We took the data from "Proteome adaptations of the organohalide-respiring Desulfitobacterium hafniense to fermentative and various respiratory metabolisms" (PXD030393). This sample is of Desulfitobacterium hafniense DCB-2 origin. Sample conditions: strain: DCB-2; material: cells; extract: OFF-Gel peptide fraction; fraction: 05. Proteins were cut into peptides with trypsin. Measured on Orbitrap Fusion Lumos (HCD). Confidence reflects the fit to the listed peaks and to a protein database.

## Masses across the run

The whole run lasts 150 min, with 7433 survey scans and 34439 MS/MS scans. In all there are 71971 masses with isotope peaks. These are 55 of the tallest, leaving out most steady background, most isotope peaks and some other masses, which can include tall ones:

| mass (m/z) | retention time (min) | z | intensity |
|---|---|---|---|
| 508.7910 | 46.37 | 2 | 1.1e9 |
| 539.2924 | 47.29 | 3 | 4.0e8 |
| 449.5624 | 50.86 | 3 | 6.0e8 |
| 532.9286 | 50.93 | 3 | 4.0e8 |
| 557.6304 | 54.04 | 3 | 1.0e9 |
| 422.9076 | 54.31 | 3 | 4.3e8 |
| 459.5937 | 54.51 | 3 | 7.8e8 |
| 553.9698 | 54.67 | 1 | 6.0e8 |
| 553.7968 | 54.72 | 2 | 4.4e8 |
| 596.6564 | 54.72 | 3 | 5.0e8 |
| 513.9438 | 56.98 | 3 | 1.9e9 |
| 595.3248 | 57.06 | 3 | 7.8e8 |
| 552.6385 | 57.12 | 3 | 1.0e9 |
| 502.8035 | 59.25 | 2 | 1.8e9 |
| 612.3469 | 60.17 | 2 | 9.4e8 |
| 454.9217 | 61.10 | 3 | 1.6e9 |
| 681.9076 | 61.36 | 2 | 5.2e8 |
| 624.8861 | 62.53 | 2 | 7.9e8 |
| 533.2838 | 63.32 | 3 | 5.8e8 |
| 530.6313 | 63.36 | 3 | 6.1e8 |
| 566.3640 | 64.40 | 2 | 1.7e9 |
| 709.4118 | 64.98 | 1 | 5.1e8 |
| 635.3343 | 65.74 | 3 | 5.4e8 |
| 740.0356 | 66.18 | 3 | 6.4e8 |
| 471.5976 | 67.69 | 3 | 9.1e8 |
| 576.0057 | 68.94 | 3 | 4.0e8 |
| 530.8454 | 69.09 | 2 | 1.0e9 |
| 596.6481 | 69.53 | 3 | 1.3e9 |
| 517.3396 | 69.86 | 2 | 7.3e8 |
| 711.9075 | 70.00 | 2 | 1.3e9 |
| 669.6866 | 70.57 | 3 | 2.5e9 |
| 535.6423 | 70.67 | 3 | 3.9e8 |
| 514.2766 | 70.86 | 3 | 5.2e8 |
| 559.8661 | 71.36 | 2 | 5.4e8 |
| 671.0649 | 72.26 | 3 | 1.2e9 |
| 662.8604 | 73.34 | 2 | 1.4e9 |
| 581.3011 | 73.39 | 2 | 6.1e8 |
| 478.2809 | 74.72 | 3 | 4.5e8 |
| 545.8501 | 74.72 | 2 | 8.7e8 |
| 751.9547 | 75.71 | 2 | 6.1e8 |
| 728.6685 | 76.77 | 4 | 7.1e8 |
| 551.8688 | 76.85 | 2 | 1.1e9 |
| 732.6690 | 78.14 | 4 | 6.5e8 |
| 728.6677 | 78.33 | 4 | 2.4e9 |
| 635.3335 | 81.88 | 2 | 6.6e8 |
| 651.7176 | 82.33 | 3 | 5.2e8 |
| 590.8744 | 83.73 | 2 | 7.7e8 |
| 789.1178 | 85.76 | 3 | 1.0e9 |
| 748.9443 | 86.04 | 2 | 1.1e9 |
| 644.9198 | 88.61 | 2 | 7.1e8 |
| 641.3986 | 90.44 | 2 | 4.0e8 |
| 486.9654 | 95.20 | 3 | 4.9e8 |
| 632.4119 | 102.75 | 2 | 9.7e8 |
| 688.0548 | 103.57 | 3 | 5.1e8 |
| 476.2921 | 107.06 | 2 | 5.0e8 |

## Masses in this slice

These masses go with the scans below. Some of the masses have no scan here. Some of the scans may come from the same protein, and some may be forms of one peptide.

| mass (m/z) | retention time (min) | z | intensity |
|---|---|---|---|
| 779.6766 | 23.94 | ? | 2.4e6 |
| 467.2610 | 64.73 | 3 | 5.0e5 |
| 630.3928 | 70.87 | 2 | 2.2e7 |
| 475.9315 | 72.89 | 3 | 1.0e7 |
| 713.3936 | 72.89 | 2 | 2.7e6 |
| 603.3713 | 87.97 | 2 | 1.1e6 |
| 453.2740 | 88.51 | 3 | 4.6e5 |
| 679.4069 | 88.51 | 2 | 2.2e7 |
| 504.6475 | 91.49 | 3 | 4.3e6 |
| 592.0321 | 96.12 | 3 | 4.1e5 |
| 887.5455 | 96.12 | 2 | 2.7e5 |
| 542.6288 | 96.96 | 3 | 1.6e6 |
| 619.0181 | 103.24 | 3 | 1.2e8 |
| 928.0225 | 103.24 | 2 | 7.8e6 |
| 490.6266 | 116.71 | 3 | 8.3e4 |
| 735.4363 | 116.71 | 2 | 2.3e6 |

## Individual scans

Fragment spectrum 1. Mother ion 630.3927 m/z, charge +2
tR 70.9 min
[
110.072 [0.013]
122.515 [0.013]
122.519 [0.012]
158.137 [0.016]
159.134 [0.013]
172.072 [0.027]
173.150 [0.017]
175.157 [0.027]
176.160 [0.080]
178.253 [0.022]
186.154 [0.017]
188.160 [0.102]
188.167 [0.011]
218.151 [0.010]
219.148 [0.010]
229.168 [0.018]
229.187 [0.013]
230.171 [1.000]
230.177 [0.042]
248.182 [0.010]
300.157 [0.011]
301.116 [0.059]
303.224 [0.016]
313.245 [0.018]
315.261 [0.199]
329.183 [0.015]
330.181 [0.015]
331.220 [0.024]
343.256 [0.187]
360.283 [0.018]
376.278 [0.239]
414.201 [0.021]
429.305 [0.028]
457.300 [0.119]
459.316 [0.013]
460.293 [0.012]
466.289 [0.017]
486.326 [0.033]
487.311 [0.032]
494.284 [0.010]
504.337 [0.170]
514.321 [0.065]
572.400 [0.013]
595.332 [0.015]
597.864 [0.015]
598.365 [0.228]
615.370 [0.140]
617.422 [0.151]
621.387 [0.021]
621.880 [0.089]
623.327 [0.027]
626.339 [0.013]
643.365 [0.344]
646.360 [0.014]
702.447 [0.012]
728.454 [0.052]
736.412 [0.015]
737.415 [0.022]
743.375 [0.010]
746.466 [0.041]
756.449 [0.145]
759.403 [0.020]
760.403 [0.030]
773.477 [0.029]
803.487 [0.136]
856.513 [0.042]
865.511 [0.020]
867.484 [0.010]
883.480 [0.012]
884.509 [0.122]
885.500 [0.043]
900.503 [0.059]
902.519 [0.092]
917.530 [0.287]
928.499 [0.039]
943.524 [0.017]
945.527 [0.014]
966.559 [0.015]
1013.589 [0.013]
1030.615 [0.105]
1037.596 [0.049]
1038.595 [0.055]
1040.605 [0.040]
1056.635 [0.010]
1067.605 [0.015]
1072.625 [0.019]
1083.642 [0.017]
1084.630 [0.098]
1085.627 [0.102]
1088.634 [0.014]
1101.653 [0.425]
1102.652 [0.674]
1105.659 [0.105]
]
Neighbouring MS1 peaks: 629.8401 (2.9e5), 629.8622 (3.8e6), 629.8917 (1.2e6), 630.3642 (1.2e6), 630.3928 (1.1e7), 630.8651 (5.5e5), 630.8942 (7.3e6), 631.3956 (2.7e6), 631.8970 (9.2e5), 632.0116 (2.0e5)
Fragment matches: 376.28 y(1), 504.34 y(2), 617.42 y(3), 746.47 y(4), 803.49 y(5), 917.53 y(6), 343.26 b(1), 457.30 b(2), 514.32 b(3), 643.37 b(4), 756.45 b(5), 884.51 b(6), 487.31 y(2)-NH3, 728.45 y(4)-H2O, 900.50 y(6)-NH3, 626.34 b(4)-NH3, 867.48 b(6)-NH3, 315.26 a(1), 429.31 a(2), 486.33 a(3), 615.37 a(4), 856.51 a(6), 621.39 precursor-H2O 2+, 621.88 precursor-NH3 2+, 300.16 int(GEL), 301.12 int(NGE), 414.20 int(NGEL), 230.17 intact tag
Matches:
  (tmt)-INGELQK(tmt) (confidence 99%)
From: Phosphoribosylaminoimidazole-succinocarboxamide synthase (purC, B8FP01)

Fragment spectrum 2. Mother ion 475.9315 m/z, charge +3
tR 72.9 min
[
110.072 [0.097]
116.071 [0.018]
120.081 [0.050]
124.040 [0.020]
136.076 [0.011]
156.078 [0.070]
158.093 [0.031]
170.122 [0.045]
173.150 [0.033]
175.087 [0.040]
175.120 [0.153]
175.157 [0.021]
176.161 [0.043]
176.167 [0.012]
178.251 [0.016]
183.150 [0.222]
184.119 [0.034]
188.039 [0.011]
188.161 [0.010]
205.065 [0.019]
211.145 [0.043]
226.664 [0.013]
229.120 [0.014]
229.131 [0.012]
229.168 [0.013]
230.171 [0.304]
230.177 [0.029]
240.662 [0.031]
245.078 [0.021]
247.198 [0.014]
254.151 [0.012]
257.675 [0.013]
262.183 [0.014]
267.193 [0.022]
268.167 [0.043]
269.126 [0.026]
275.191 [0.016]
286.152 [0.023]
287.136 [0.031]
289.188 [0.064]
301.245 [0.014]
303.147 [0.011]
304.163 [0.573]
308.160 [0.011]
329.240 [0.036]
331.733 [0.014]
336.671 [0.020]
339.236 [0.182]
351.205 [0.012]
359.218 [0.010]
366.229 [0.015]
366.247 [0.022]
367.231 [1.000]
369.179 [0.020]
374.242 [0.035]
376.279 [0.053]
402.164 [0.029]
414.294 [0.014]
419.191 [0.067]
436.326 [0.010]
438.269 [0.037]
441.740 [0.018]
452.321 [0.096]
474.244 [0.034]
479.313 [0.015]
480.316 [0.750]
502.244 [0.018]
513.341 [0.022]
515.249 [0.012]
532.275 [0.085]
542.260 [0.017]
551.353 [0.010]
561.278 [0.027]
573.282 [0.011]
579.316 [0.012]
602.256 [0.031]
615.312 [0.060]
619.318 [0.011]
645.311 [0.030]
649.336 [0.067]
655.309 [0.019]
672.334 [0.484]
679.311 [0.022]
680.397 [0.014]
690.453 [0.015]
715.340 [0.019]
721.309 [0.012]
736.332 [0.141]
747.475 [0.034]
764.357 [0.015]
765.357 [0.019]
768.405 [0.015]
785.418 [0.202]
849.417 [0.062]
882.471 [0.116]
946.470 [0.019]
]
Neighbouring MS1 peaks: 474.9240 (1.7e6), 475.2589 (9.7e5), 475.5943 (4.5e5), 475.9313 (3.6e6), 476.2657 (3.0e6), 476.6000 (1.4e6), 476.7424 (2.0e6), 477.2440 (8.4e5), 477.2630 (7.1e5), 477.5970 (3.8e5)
Fragment matches: 175.12 y(1), 304.16 y(2), 419.19 y(3), 532.28 y(4), 679.31 y(5), 736.33 y(6), 849.42 y(7), 946.47 y(8), 367.23 b(1), 184.12 b(1) 2+, 480.32 b(2), 240.66 b(2) 2+, 289.19 b(3) 2+, 690.45 b(4), 747.48 b(5), 374.24 b(5) 2+, 158.09 y(1)-NH3, 286.15 y(2)-H2O, 287.14 y(2)-NH3, 402.16 y(3)-NH3, 515.25 y(4)-NH3, 615.31 y(5)-CH4SO, 672.33 y(6)-CH4SO, 785.42 y(7)-CH4SO, 882.47 y(8)-CH4SO, 339.24 a(1), 452.32 a(2), 183.15 int(IP-CO), 205.07 int(GM(ox)), 211.15 int(IP), 229.12 int(LD), 245.08 int(DE), 268.17 int(PLG), 110.07 Imm-H, 230.17 intact tag
Matches:
  (tmt)-HIPLGM(ox)LDER (confidence 99%)
From: cysteine-S-conjugate beta-lyase (Dhaf_4223, B8FUG0)

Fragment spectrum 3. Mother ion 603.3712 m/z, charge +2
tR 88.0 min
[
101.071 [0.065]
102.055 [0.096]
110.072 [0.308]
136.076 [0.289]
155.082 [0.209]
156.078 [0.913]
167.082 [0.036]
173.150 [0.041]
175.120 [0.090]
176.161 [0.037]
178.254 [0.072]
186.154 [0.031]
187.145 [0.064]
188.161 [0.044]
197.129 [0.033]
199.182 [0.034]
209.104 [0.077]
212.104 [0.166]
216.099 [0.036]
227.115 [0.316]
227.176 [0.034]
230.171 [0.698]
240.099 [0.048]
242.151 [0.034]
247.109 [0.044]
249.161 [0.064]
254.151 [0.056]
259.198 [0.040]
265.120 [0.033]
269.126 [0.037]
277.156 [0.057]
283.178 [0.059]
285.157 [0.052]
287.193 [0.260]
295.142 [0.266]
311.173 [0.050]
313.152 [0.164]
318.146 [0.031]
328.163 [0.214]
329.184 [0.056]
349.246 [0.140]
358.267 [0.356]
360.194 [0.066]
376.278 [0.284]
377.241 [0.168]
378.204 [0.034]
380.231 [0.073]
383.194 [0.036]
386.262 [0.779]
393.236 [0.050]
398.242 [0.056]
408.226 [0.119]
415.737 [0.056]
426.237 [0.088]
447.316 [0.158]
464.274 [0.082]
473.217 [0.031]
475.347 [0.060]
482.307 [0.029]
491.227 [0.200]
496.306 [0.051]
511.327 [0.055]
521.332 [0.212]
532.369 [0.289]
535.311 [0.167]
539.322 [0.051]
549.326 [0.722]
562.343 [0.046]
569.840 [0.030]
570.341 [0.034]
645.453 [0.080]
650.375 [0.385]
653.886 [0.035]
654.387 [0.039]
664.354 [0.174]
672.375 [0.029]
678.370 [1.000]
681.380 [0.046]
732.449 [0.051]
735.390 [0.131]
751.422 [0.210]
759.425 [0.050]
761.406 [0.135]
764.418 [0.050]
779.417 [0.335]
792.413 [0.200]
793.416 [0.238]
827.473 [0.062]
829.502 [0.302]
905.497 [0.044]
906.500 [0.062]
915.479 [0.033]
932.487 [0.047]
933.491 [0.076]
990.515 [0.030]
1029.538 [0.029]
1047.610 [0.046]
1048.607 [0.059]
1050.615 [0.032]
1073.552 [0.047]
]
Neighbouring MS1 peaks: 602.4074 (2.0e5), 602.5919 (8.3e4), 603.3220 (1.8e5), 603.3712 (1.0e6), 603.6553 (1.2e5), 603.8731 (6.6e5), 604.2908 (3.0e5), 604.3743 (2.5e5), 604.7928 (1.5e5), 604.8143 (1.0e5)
Fragment matches: 376.28 y(1), 447.32 y(2), 562.34 y(3), 732.45 y(5), 829.50 y(6), 377.24 b(1), 759.43 b(5), 358.27 y(1)-H2O, 349.25 a(1), 230.17 intact tag
Matches:
  (tmt)-FPGLDAK(tmt) (confidence 90%)
From: cysteine-S-conjugate beta-lyase (Dhaf_4223, B8FUG0)

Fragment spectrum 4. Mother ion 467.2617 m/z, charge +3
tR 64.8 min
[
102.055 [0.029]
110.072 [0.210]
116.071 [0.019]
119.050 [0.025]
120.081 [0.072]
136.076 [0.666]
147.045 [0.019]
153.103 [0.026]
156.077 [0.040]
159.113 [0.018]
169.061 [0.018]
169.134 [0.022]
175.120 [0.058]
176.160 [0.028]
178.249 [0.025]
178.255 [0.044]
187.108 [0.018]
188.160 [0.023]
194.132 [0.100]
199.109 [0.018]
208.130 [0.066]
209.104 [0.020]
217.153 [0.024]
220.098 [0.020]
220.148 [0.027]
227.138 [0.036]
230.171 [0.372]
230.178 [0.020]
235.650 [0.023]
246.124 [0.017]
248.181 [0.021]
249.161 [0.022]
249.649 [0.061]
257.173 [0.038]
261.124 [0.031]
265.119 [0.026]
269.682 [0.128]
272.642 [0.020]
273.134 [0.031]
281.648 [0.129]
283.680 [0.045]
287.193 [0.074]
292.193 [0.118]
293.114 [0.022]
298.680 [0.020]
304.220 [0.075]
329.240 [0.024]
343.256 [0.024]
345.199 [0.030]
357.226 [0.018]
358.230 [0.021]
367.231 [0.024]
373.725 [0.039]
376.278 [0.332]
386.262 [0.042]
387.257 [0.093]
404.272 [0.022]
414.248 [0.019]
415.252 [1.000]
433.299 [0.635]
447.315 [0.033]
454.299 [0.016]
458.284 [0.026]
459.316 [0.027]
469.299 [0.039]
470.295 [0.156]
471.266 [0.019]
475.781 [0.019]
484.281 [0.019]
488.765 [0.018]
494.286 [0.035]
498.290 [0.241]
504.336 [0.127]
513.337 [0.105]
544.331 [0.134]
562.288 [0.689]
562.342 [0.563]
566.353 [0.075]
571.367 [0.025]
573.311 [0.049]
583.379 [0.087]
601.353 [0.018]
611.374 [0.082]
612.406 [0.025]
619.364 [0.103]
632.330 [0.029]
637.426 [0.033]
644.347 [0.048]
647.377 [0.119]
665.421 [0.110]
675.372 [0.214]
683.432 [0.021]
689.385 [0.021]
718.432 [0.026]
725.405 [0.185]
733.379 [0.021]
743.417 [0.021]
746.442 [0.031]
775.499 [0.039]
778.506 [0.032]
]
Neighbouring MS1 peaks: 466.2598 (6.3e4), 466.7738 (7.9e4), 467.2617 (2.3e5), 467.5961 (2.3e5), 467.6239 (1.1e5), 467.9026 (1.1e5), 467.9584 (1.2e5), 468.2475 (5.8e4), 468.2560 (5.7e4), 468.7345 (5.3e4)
Fragment matches: 376.28 y(1), 433.30 y(2), 217.15 y(2) 2+, 562.34 y(3), 725.41 y(4), 287.19 b(1), 415.25 b(2), 562.29 b(3), 675.37 b(4), 544.33 y(3)-H2O, 498.29 b(3)-CH4SO, 611.37 b(4)-CH4SO, 387.26 a(2), 647.38 a(4), 265.12 int(YE-CO), 293.11 int(YE), 102.06 Imm-E, 136.08 Imm-Y, 230.17 intact tag
Matches:
  (tmt)-GQM(ox)LYEGK(tmt) (confidence 99%)
From: Phosphoribosylaminoimidazole-succinocarboxamide synthase (purC, B8FP01)

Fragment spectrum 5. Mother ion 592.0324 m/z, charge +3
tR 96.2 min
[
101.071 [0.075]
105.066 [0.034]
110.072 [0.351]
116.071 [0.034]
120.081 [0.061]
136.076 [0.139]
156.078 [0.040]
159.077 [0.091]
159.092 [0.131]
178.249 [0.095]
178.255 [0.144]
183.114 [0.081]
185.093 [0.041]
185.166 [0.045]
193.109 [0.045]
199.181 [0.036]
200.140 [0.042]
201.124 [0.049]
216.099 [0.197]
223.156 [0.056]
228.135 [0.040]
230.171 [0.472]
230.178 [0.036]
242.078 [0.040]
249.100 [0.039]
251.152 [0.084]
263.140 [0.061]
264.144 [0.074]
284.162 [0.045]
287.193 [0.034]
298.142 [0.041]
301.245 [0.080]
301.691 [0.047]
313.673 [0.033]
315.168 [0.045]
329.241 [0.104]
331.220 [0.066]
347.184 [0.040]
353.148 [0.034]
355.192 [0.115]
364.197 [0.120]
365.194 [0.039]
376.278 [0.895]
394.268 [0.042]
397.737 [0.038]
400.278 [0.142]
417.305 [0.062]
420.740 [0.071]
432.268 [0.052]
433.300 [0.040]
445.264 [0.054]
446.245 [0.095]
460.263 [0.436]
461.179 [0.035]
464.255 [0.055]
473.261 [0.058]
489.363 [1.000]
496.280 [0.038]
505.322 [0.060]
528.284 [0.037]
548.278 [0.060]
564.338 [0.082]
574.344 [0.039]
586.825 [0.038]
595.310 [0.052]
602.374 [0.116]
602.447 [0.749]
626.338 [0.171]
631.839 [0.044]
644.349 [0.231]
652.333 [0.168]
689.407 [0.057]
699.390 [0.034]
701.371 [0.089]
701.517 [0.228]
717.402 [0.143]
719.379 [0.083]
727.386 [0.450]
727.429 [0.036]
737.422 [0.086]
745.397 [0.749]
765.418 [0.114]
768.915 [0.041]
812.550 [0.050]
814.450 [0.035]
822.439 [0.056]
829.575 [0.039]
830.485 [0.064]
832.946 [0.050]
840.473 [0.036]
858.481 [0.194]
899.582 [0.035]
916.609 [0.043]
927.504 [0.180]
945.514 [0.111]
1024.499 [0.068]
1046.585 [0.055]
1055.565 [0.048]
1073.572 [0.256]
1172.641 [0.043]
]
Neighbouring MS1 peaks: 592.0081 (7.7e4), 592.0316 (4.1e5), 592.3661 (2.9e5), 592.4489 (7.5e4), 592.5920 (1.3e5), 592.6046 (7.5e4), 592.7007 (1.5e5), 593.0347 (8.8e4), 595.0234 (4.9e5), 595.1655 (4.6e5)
Fragment matches: 376.28 y(1), 489.36 y(2), 602.45 y(3), 701.52 y(4), 829.58 y(5), 916.61 y(6), 331.22 b(1), 460.26 b(2), 644.35 b(4), 745.40 b(5), 858.48 b(6), 945.51 b(7), 1073.57 b(8), 1172.64 b(9), 812.55 y(5)-NH3, 899.58 y(6)-NH3, 626.34 b(4)-H2O, 727.39 b(5)-H2O, 840.47 b(6)-H2O, 927.50 b(7)-H2O, 1055.57 b(8)-H2O, 432.27 a(2), 717.40 a(5), 830.49 a(6), 183.11 int(LS-H2O), 185.09 int(PS), 200.14 int(QV-CO), 201.12 int(LS), 216.10 int(SQ), 228.14 int(QV), 315.17 int(SQV), 101.07 Imm-Q, 230.17 intact tag
Matches:
  (tmt)-TEPSTLSQVILK(tmt) (confidence 99%)
From: Uncharacterized protein (Dhaf_0276, B8G0S5)

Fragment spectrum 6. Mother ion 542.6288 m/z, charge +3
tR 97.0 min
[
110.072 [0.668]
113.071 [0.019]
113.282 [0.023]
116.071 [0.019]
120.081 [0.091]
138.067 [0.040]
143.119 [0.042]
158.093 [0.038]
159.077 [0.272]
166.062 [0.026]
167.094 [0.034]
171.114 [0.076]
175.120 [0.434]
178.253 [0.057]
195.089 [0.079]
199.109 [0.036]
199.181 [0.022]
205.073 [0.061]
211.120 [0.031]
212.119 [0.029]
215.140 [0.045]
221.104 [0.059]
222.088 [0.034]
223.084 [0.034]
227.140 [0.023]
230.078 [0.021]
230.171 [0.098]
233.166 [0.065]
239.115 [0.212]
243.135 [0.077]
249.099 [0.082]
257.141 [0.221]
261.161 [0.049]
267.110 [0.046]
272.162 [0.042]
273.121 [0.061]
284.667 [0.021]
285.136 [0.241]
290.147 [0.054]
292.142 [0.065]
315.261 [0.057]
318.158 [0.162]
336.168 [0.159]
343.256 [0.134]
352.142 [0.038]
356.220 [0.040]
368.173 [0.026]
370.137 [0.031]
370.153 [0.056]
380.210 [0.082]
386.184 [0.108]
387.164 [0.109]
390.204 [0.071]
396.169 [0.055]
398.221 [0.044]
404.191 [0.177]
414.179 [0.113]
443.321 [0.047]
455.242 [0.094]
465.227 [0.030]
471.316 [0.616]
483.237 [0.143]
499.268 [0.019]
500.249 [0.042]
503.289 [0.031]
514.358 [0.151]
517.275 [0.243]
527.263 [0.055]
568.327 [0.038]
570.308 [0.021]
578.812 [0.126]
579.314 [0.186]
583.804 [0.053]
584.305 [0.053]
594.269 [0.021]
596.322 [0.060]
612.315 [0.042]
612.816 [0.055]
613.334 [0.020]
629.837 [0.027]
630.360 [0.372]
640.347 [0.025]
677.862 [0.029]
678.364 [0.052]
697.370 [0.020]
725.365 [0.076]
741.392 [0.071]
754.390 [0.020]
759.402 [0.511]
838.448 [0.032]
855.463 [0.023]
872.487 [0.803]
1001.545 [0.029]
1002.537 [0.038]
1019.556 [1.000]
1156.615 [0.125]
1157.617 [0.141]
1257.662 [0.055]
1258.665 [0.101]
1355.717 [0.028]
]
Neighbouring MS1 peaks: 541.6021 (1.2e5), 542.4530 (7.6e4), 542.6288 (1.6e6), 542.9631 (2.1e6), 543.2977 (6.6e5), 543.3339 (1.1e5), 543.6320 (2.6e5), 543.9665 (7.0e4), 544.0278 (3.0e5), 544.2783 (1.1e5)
Fragment matches: 175.12 y(1), 290.15 y(2), 404.19 y(3), 517.28 y(4), 630.36 y(5), 759.40 y(6), 872.49 y(7), 1019.56 y(8), 1156.62 y(9), 578.81 y(9) 2+, 1257.66 y(10), 677.86 y(11) 2+, 159.08 b(2), 272.16 b(3), 754.39 b(7), 158.09 y(1)-NH3, 273.12 y(2)-NH3, 386.18 y(3)-H2O, 387.16 y(3)-NH3, 499.27 y(4)-H2O, 500.25 y(4)-NH3, 613.33 y(5)-NH3, 741.39 y(6)-H2O, 855.46 y(7)-NH3, 1001.55 y(8)-H2O, 1002.54 y(8)-NH3, 143.12 int(GI-CO), 171.11 int(GI), 199.11 int(PT), 211.12 int(TH-CO), 215.14 int(IE-CO), 221.10 int(TH-H2O), 230.08 int(ND), 233.17 int(FI-CO), 239.12 int(TH), 243.14 int(IE), 257.14 int(HF-CO), 261.16 int(FI), 285.14 int(HF), 318.16 int(PTH-H2O), 336.17 int(PTH), 356.22 int(IEL), 390.20 int(FIE), 398.22 int(HFI), 483.24 int(PTHF), 503.29 int(FIEL), 527.26 int(HFIE), 596.32 int(PTHFI), 725.37 int(PTHFIE), 110.07 Imm-H, 120.08 Imm-F, 1157.62 y(9) isotope
Matches:
  TGIPTHFIELLNDR (confidence 99%)
From: Phosphoribosylaminoimidazole-succinocarboxamide synthase (purC, B8FP01)

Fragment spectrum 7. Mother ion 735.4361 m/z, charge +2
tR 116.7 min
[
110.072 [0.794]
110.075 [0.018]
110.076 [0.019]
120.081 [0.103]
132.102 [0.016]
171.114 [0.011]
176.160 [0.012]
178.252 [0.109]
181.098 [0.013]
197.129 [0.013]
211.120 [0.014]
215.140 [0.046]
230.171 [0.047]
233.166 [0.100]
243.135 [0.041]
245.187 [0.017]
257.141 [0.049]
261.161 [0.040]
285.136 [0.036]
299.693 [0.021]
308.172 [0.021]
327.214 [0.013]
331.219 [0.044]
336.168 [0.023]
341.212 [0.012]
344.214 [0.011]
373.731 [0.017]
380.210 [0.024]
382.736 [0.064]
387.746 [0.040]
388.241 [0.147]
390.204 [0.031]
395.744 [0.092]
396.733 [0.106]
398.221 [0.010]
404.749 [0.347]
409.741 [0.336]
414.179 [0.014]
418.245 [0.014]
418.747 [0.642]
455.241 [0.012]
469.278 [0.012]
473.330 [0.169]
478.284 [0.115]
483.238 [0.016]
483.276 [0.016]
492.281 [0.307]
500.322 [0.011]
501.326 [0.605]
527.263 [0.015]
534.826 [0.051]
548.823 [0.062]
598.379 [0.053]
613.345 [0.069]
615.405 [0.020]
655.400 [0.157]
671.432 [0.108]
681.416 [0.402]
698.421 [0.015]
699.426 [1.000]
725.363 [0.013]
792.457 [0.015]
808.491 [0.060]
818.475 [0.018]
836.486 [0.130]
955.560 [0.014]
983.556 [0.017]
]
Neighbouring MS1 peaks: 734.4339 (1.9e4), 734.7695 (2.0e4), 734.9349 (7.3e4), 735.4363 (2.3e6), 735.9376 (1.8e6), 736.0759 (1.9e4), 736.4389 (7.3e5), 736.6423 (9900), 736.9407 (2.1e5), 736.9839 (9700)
Fragment matches: 132.10 y(1), 245.19 y(2), 331.22 b(1), 388.24 b(2), 501.33 b(3), 598.38 b(4), 699.43 b(5), 836.49 b(6), 418.75 b(6) 2+, 983.56 b(7), 492.28 b(7) 2+, 548.82 b(8) 2+, 613.35 b(9) 2+, 681.42 b(5)-H2O, 818.48 b(6)-H2O, 409.74 b(6)-H2O 2+, 483.28 b(7)-H2O 2+, 473.33 a(3), 671.43 a(5), 808.49 a(6), 955.56 a(7), 171.11 int(GI), 215.14 int(IE-CO), 233.17 int(FI-CO), 243.14 int(IE), 257.14 int(HF-CO), 261.16 int(FI), 285.14 int(HF), 336.17 int(PTH), 390.20 int(FIE), 398.22 int(HFI), 483.24 int(PTHF), 527.26 int(HFIE), 725.36 int(PTHFIE), 110.07 Imm-H, 120.08 Imm-F, 230.17 intact tag
Matches:
  (tmt)-TGIPTHFIELL (confidence 99%)
From: Phosphoribosylaminoimidazole-succinocarboxamide synthase (purC, B8FP01)

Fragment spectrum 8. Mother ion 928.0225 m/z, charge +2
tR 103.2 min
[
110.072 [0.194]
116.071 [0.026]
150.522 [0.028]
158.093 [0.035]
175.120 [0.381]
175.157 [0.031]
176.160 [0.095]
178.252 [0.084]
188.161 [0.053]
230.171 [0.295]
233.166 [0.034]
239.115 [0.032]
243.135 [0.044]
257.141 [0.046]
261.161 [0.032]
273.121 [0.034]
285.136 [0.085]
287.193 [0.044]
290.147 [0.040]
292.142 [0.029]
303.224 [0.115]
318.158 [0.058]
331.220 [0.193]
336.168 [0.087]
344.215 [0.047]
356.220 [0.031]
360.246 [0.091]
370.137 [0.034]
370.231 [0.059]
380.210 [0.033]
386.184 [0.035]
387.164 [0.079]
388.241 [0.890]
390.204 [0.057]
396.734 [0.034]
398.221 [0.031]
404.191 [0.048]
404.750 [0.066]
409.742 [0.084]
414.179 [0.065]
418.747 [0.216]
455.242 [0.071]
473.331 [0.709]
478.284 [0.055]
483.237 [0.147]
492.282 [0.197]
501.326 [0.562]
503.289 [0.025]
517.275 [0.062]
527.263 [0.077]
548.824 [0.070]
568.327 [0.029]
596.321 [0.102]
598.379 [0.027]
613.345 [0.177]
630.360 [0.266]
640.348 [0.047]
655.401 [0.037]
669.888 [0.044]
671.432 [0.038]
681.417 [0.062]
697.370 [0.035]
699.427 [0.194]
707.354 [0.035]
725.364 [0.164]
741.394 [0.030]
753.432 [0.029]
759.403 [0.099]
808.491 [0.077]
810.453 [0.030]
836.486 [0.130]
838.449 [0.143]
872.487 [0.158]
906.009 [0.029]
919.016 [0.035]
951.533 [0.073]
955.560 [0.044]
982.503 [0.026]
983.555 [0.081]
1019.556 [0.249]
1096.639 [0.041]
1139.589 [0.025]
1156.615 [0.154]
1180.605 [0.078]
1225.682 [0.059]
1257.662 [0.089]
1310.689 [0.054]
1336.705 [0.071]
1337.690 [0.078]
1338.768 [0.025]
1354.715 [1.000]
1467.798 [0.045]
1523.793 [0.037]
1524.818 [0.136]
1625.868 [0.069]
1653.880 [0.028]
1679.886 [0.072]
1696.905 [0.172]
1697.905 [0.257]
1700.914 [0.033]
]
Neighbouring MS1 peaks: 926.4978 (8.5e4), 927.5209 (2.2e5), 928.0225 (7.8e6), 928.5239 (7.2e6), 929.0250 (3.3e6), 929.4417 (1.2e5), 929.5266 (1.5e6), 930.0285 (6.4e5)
Relative to scan 6, the neutral mass is about 229.17 Da heavier. Shared peaks include that scan's y(3), y(4), y(5), y(6), y(7), y(8), y(9) and y(10). Shifted by that mass: that scan's b(2) to 388.24, b(3) to 501.33, b(7) to 983.56.
Fragment matches: 175.12 y(1), 290.15 y(2), 404.19 y(3), 517.28 y(4), 630.36 y(5), 759.40 y(6), 872.49 y(7), 1019.56 y(8), 1156.62 y(9), 1257.66 y(10), 1354.72 y(11), 1467.80 y(12), 1524.82 y(13), 331.22 b(1), 388.24 b(2), 501.33 b(3), 598.38 b(4), 699.43 b(5), 836.49 b(6), 983.56 b(7), 492.28 b(7) 2+, 1096.64 b(8), 548.82 b(8) 2+, 1225.68 b(9), 613.35 b(9) 2+, 1338.77 b(10), 669.89 b(10) 2+, 158.09 y(1)-NH3, 273.12 y(2)-NH3, 386.18 y(3)-H2O, 387.16 y(3)-NH3, 741.39 y(6)-H2O, 1139.59 y(9)-NH3, 1336.71 y(11)-H2O, 1337.69 y(11)-NH3, 370.23 b(2)-H2O, 681.42 b(5)-H2O, 303.22 a(1), 360.25 a(2), 473.33 a(3), 671.43 a(5), 808.49 a(6), 955.56 a(7), 919.02 precursor-H2O 2+, 233.17 int(FI-CO), 239.12 int(TH), 243.14 int(IE), 257.14 int(HF-CO), 261.16 int(FI), 285.14 int(HF), 318.16 int(PTH-H2O), 336.17 int(PTH), 356.22 int(IEL), 390.20 int(FIE), 398.22 int(HFI), 483.24 int(PTHF), 503.29 int(FIEL), 527.26 int(HFIE), 596.32 int(PTHFI), 725.36 int(PTHFIE), 110.07 Imm-H, 230.17 intact tag
Matches:
  (tmt)-TGIPTHFIELLNDR (confidence 99%)
From: Phosphoribosylaminoimidazole-succinocarboxamide synthase (purC, B8FP01)

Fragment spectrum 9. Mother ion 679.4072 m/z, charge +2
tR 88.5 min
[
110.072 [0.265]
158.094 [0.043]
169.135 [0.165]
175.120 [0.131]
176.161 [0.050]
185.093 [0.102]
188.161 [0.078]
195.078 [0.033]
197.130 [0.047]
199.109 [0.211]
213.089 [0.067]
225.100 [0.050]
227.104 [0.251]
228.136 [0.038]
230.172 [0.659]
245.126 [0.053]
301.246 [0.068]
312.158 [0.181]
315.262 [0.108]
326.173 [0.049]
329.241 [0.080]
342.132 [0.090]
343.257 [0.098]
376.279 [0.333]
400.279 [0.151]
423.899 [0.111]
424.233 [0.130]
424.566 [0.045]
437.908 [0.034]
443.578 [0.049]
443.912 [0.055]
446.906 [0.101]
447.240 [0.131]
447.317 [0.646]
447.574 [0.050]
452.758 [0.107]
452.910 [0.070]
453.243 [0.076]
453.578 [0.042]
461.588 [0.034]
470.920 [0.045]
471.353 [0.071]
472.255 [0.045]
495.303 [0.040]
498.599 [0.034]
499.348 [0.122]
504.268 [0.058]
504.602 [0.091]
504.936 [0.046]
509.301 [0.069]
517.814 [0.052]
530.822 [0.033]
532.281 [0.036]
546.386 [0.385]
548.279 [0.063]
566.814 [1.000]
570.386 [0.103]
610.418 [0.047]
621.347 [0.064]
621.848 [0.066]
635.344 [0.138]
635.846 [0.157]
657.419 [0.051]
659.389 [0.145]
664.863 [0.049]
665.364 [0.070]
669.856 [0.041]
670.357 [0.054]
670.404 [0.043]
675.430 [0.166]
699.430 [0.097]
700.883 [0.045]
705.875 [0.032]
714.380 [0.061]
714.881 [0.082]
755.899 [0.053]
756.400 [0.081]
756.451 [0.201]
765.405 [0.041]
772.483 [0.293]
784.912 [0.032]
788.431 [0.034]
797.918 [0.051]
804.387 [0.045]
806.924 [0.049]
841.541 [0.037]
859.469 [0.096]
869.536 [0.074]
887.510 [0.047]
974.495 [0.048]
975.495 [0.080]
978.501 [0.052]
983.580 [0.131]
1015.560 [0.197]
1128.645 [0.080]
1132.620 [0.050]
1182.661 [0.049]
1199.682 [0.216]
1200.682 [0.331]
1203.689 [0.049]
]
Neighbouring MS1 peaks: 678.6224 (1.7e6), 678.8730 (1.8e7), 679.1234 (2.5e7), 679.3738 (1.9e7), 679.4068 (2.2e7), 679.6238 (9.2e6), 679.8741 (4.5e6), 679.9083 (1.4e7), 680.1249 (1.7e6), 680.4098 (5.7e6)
Fragment matches: 175.12 y(1), 659.39 y(6), 788.43 y(7), 859.47 y(8), 1015.56 y(10), 343.26 b(1), 400.28 b(2), 499.35 b(3), 570.39 b(4), 699.43 b(5), 756.45 b(6), 869.54 b(7), 983.58 b(8), 158.09 y(1)-NH3, 245.13 y(2)-NH3, 472.26 y(4)-NH3, 315.26 a(1), 471.35 a(3), 841.54 a(7), 670.40 precursor-H2O 2+, 230.17 intact tag
Matches:
  (tmt)-LGVAEGLNLSR (confidence 99%)
From: Phosphoribosylaminoimidazole-succinocarboxamide synthase (purC, B8FP01)

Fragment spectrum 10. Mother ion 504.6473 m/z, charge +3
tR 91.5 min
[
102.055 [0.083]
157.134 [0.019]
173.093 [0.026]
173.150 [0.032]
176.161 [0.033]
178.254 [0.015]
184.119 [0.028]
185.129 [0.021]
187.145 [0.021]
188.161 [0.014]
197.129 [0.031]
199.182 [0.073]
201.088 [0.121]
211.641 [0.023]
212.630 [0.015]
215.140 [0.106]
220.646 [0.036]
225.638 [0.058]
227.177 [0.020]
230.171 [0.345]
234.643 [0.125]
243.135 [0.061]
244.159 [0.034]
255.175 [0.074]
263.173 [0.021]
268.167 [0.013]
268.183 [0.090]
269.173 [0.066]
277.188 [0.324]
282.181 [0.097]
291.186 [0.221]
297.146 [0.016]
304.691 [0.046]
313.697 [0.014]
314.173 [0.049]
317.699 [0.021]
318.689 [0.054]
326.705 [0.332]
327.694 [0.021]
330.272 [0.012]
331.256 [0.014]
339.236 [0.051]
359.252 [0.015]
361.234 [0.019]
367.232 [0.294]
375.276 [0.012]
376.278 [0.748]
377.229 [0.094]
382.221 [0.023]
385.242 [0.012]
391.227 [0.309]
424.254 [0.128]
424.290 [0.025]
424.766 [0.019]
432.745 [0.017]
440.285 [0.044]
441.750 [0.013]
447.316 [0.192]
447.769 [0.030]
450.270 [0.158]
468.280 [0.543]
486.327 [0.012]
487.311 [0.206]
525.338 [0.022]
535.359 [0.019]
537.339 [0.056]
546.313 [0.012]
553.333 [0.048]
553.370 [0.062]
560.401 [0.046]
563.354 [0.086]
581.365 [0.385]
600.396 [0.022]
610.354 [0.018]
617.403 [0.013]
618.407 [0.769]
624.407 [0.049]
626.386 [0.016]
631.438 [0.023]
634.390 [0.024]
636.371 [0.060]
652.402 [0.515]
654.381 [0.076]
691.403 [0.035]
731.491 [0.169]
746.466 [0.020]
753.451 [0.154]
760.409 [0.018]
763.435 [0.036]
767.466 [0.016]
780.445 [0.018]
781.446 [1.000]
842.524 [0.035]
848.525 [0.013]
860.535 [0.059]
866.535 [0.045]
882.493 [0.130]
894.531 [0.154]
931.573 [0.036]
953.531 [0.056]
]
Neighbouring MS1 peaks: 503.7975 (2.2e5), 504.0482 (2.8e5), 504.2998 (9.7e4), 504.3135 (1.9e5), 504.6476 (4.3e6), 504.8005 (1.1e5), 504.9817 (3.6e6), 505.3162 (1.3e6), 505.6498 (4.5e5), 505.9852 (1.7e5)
Fragment matches: 376.28 y(1), 618.41 y(3), 731.49 y(4), 860.54 y(5), 931.57 y(6), 367.23 b(1), 184.12 b(1) 2+, 468.28 b(2), 234.64 b(2) 2+, 581.37 b(3), 291.19 b(3) 2+, 652.40 b(4), 326.71 b(4) 2+, 781.45 b(5), 391.23 b(5) 2+, 894.53 b(6), 447.77 b(6) 2+, 359.25 y(1)-NH3, 487.31 y(2)-H2O, 244.16 y(2)-H2O 2+, 600.40 y(3)-H2O, 842.52 y(5)-H2O, 450.27 b(2)-H2O, 225.64 b(2)-H2O 2+, 563.35 b(3)-H2O, 282.18 b(3)-H2O 2+, 634.39 b(4)-H2O, 317.70 b(4)-H2O 2+, 763.44 b(5)-H2O, 382.22 b(5)-H2O 2+, 339.24 a(1), 440.29 a(2), 553.37 a(3), 624.41 a(4), 753.45 a(5), 866.54 a(6), 157.13 int(LA-CO), 173.09 int(AE-CO), 185.13 int(LA), 187.15 int(TL-CO), 197.13 int(TL-H2O), 199.18 int(LL-CO), 201.09 int(AE), 215.14 int(TL), 227.18 int(LL), 243.14 int(EL), 314.17 int(LAE), 102.06 Imm-E, 230.17 intact tag
Matches:
  (tmt)-HTLAELLEK(tmt) (confidence 99%)
From: Uncharacterized protein (Dhaf_2077, B8FRX6)

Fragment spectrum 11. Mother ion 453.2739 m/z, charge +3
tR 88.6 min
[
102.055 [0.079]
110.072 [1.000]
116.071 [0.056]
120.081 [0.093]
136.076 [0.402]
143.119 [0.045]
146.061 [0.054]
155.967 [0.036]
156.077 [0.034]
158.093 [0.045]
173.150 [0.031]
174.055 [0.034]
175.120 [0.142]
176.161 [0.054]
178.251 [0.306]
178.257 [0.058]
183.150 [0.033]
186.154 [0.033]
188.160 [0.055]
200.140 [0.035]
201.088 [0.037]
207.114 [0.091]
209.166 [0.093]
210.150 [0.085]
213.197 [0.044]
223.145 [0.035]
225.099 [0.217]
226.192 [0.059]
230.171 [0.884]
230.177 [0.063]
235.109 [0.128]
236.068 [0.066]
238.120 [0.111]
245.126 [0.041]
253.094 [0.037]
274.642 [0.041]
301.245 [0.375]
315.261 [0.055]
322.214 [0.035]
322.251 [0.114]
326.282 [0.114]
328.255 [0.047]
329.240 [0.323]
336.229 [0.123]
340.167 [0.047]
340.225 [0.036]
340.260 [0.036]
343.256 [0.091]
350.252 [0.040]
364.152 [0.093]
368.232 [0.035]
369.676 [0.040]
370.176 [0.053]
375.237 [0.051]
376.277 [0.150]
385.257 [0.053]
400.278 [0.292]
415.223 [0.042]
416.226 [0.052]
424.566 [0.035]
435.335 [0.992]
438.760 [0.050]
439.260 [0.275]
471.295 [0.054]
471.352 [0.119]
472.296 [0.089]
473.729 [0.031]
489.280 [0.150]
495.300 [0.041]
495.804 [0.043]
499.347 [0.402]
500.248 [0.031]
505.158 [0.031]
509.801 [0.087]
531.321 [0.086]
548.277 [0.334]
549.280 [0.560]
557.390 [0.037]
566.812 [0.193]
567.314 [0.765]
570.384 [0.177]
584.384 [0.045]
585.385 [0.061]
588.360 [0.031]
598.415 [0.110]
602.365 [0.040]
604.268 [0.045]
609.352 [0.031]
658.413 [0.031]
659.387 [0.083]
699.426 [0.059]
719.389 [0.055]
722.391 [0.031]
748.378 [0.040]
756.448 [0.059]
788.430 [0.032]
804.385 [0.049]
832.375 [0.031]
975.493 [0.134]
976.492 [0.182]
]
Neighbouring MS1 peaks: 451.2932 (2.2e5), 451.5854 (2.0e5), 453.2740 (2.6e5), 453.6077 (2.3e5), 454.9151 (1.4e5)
The same neutral mass as scan 9, at another charge and at about the same time. The peaks in common include that scan's b(2), b(3), b(4), b(5), b(6), y(1), y(6) and y(7).
Fragment matches: 175.12 y(1), 375.24 y(3), 489.28 y(4), 602.37 y(5), 659.39 y(6), 788.43 y(7), 343.26 b(1), 400.28 b(2), 499.35 b(3), 570.38 b(4), 699.43 b(5), 756.45 b(6), 158.09 y(1)-NH3, 245.13 y(2)-NH3, 315.26 a(1), 471.35 a(3), 102.06 Imm-E, 230.17 intact tag
Matches:
  (tmt)-LGVAEGLNLSR (confidence 90%)
From: Phosphoribosylaminoimidazole-succinocarboxamide synthase (purC, B8FP01)

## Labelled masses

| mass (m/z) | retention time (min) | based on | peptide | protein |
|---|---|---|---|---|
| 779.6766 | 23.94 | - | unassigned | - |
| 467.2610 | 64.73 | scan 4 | (tmt)-GQM(ox)LYEGK(tmt) | purC |
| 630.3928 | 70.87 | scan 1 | (tmt)-INGELQK(tmt) | purC |
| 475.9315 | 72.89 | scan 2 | (tmt)-HIPLGM(ox)LDER | cysteine-S-conjugate beta-lyase (B8FUG0) |
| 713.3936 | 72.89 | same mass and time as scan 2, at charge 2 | (tmt)-HIPLGM(ox)LDER | cysteine-S-conjugate beta-lyase (B8FUG0) |
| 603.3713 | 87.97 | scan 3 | (tmt)-FPGLDAK(tmt) | cysteine-S-conjugate beta-lyase (B8FUG0) |
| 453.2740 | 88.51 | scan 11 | (tmt)-LGVAEGLNLSR | purC |
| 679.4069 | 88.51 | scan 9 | (tmt)-LGVAEGLNLSR | purC |
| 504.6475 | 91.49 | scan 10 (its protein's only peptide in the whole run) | (tmt)-HTLAELLEK(tmt) | Uncharacterized protein (B8FRX6) (rests on one peptide) |
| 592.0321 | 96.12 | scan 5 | (tmt)-TEPSTLSQVILK(tmt) | Uncharacterized protein (B8G0S5) |
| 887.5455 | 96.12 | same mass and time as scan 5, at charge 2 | (tmt)-TEPSTLSQVILK(tmt) | Uncharacterized protein (B8G0S5) |
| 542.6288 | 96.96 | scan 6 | TGIPTHFIELLNDR | purC |
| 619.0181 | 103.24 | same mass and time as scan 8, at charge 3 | (tmt)-TGIPTHFIELLNDR | purC |
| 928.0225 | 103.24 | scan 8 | (tmt)-TGIPTHFIELLNDR | purC |
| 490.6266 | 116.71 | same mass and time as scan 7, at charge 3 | (tmt)-TGIPTHFIELL | purC |
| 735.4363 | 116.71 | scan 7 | (tmt)-TGIPTHFIELL | purC |

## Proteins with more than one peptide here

- Scans 1, 4, 6, 7, 8, 9 and 11: 5 peptides of Phosphoribosylaminoimidazole-succinocarboxamide synthase (purC, B8FP01). These scans cover residues 4-11, 64-77, 105-115 and 158-164 of its 238 residues.
- Scans 2 and 3: 2 peptides of cysteine-S-conjugate beta-lyase (Dhaf_4223, B8FUG0). These scans cover residues 26-32 and 220-229 of its 397 residues.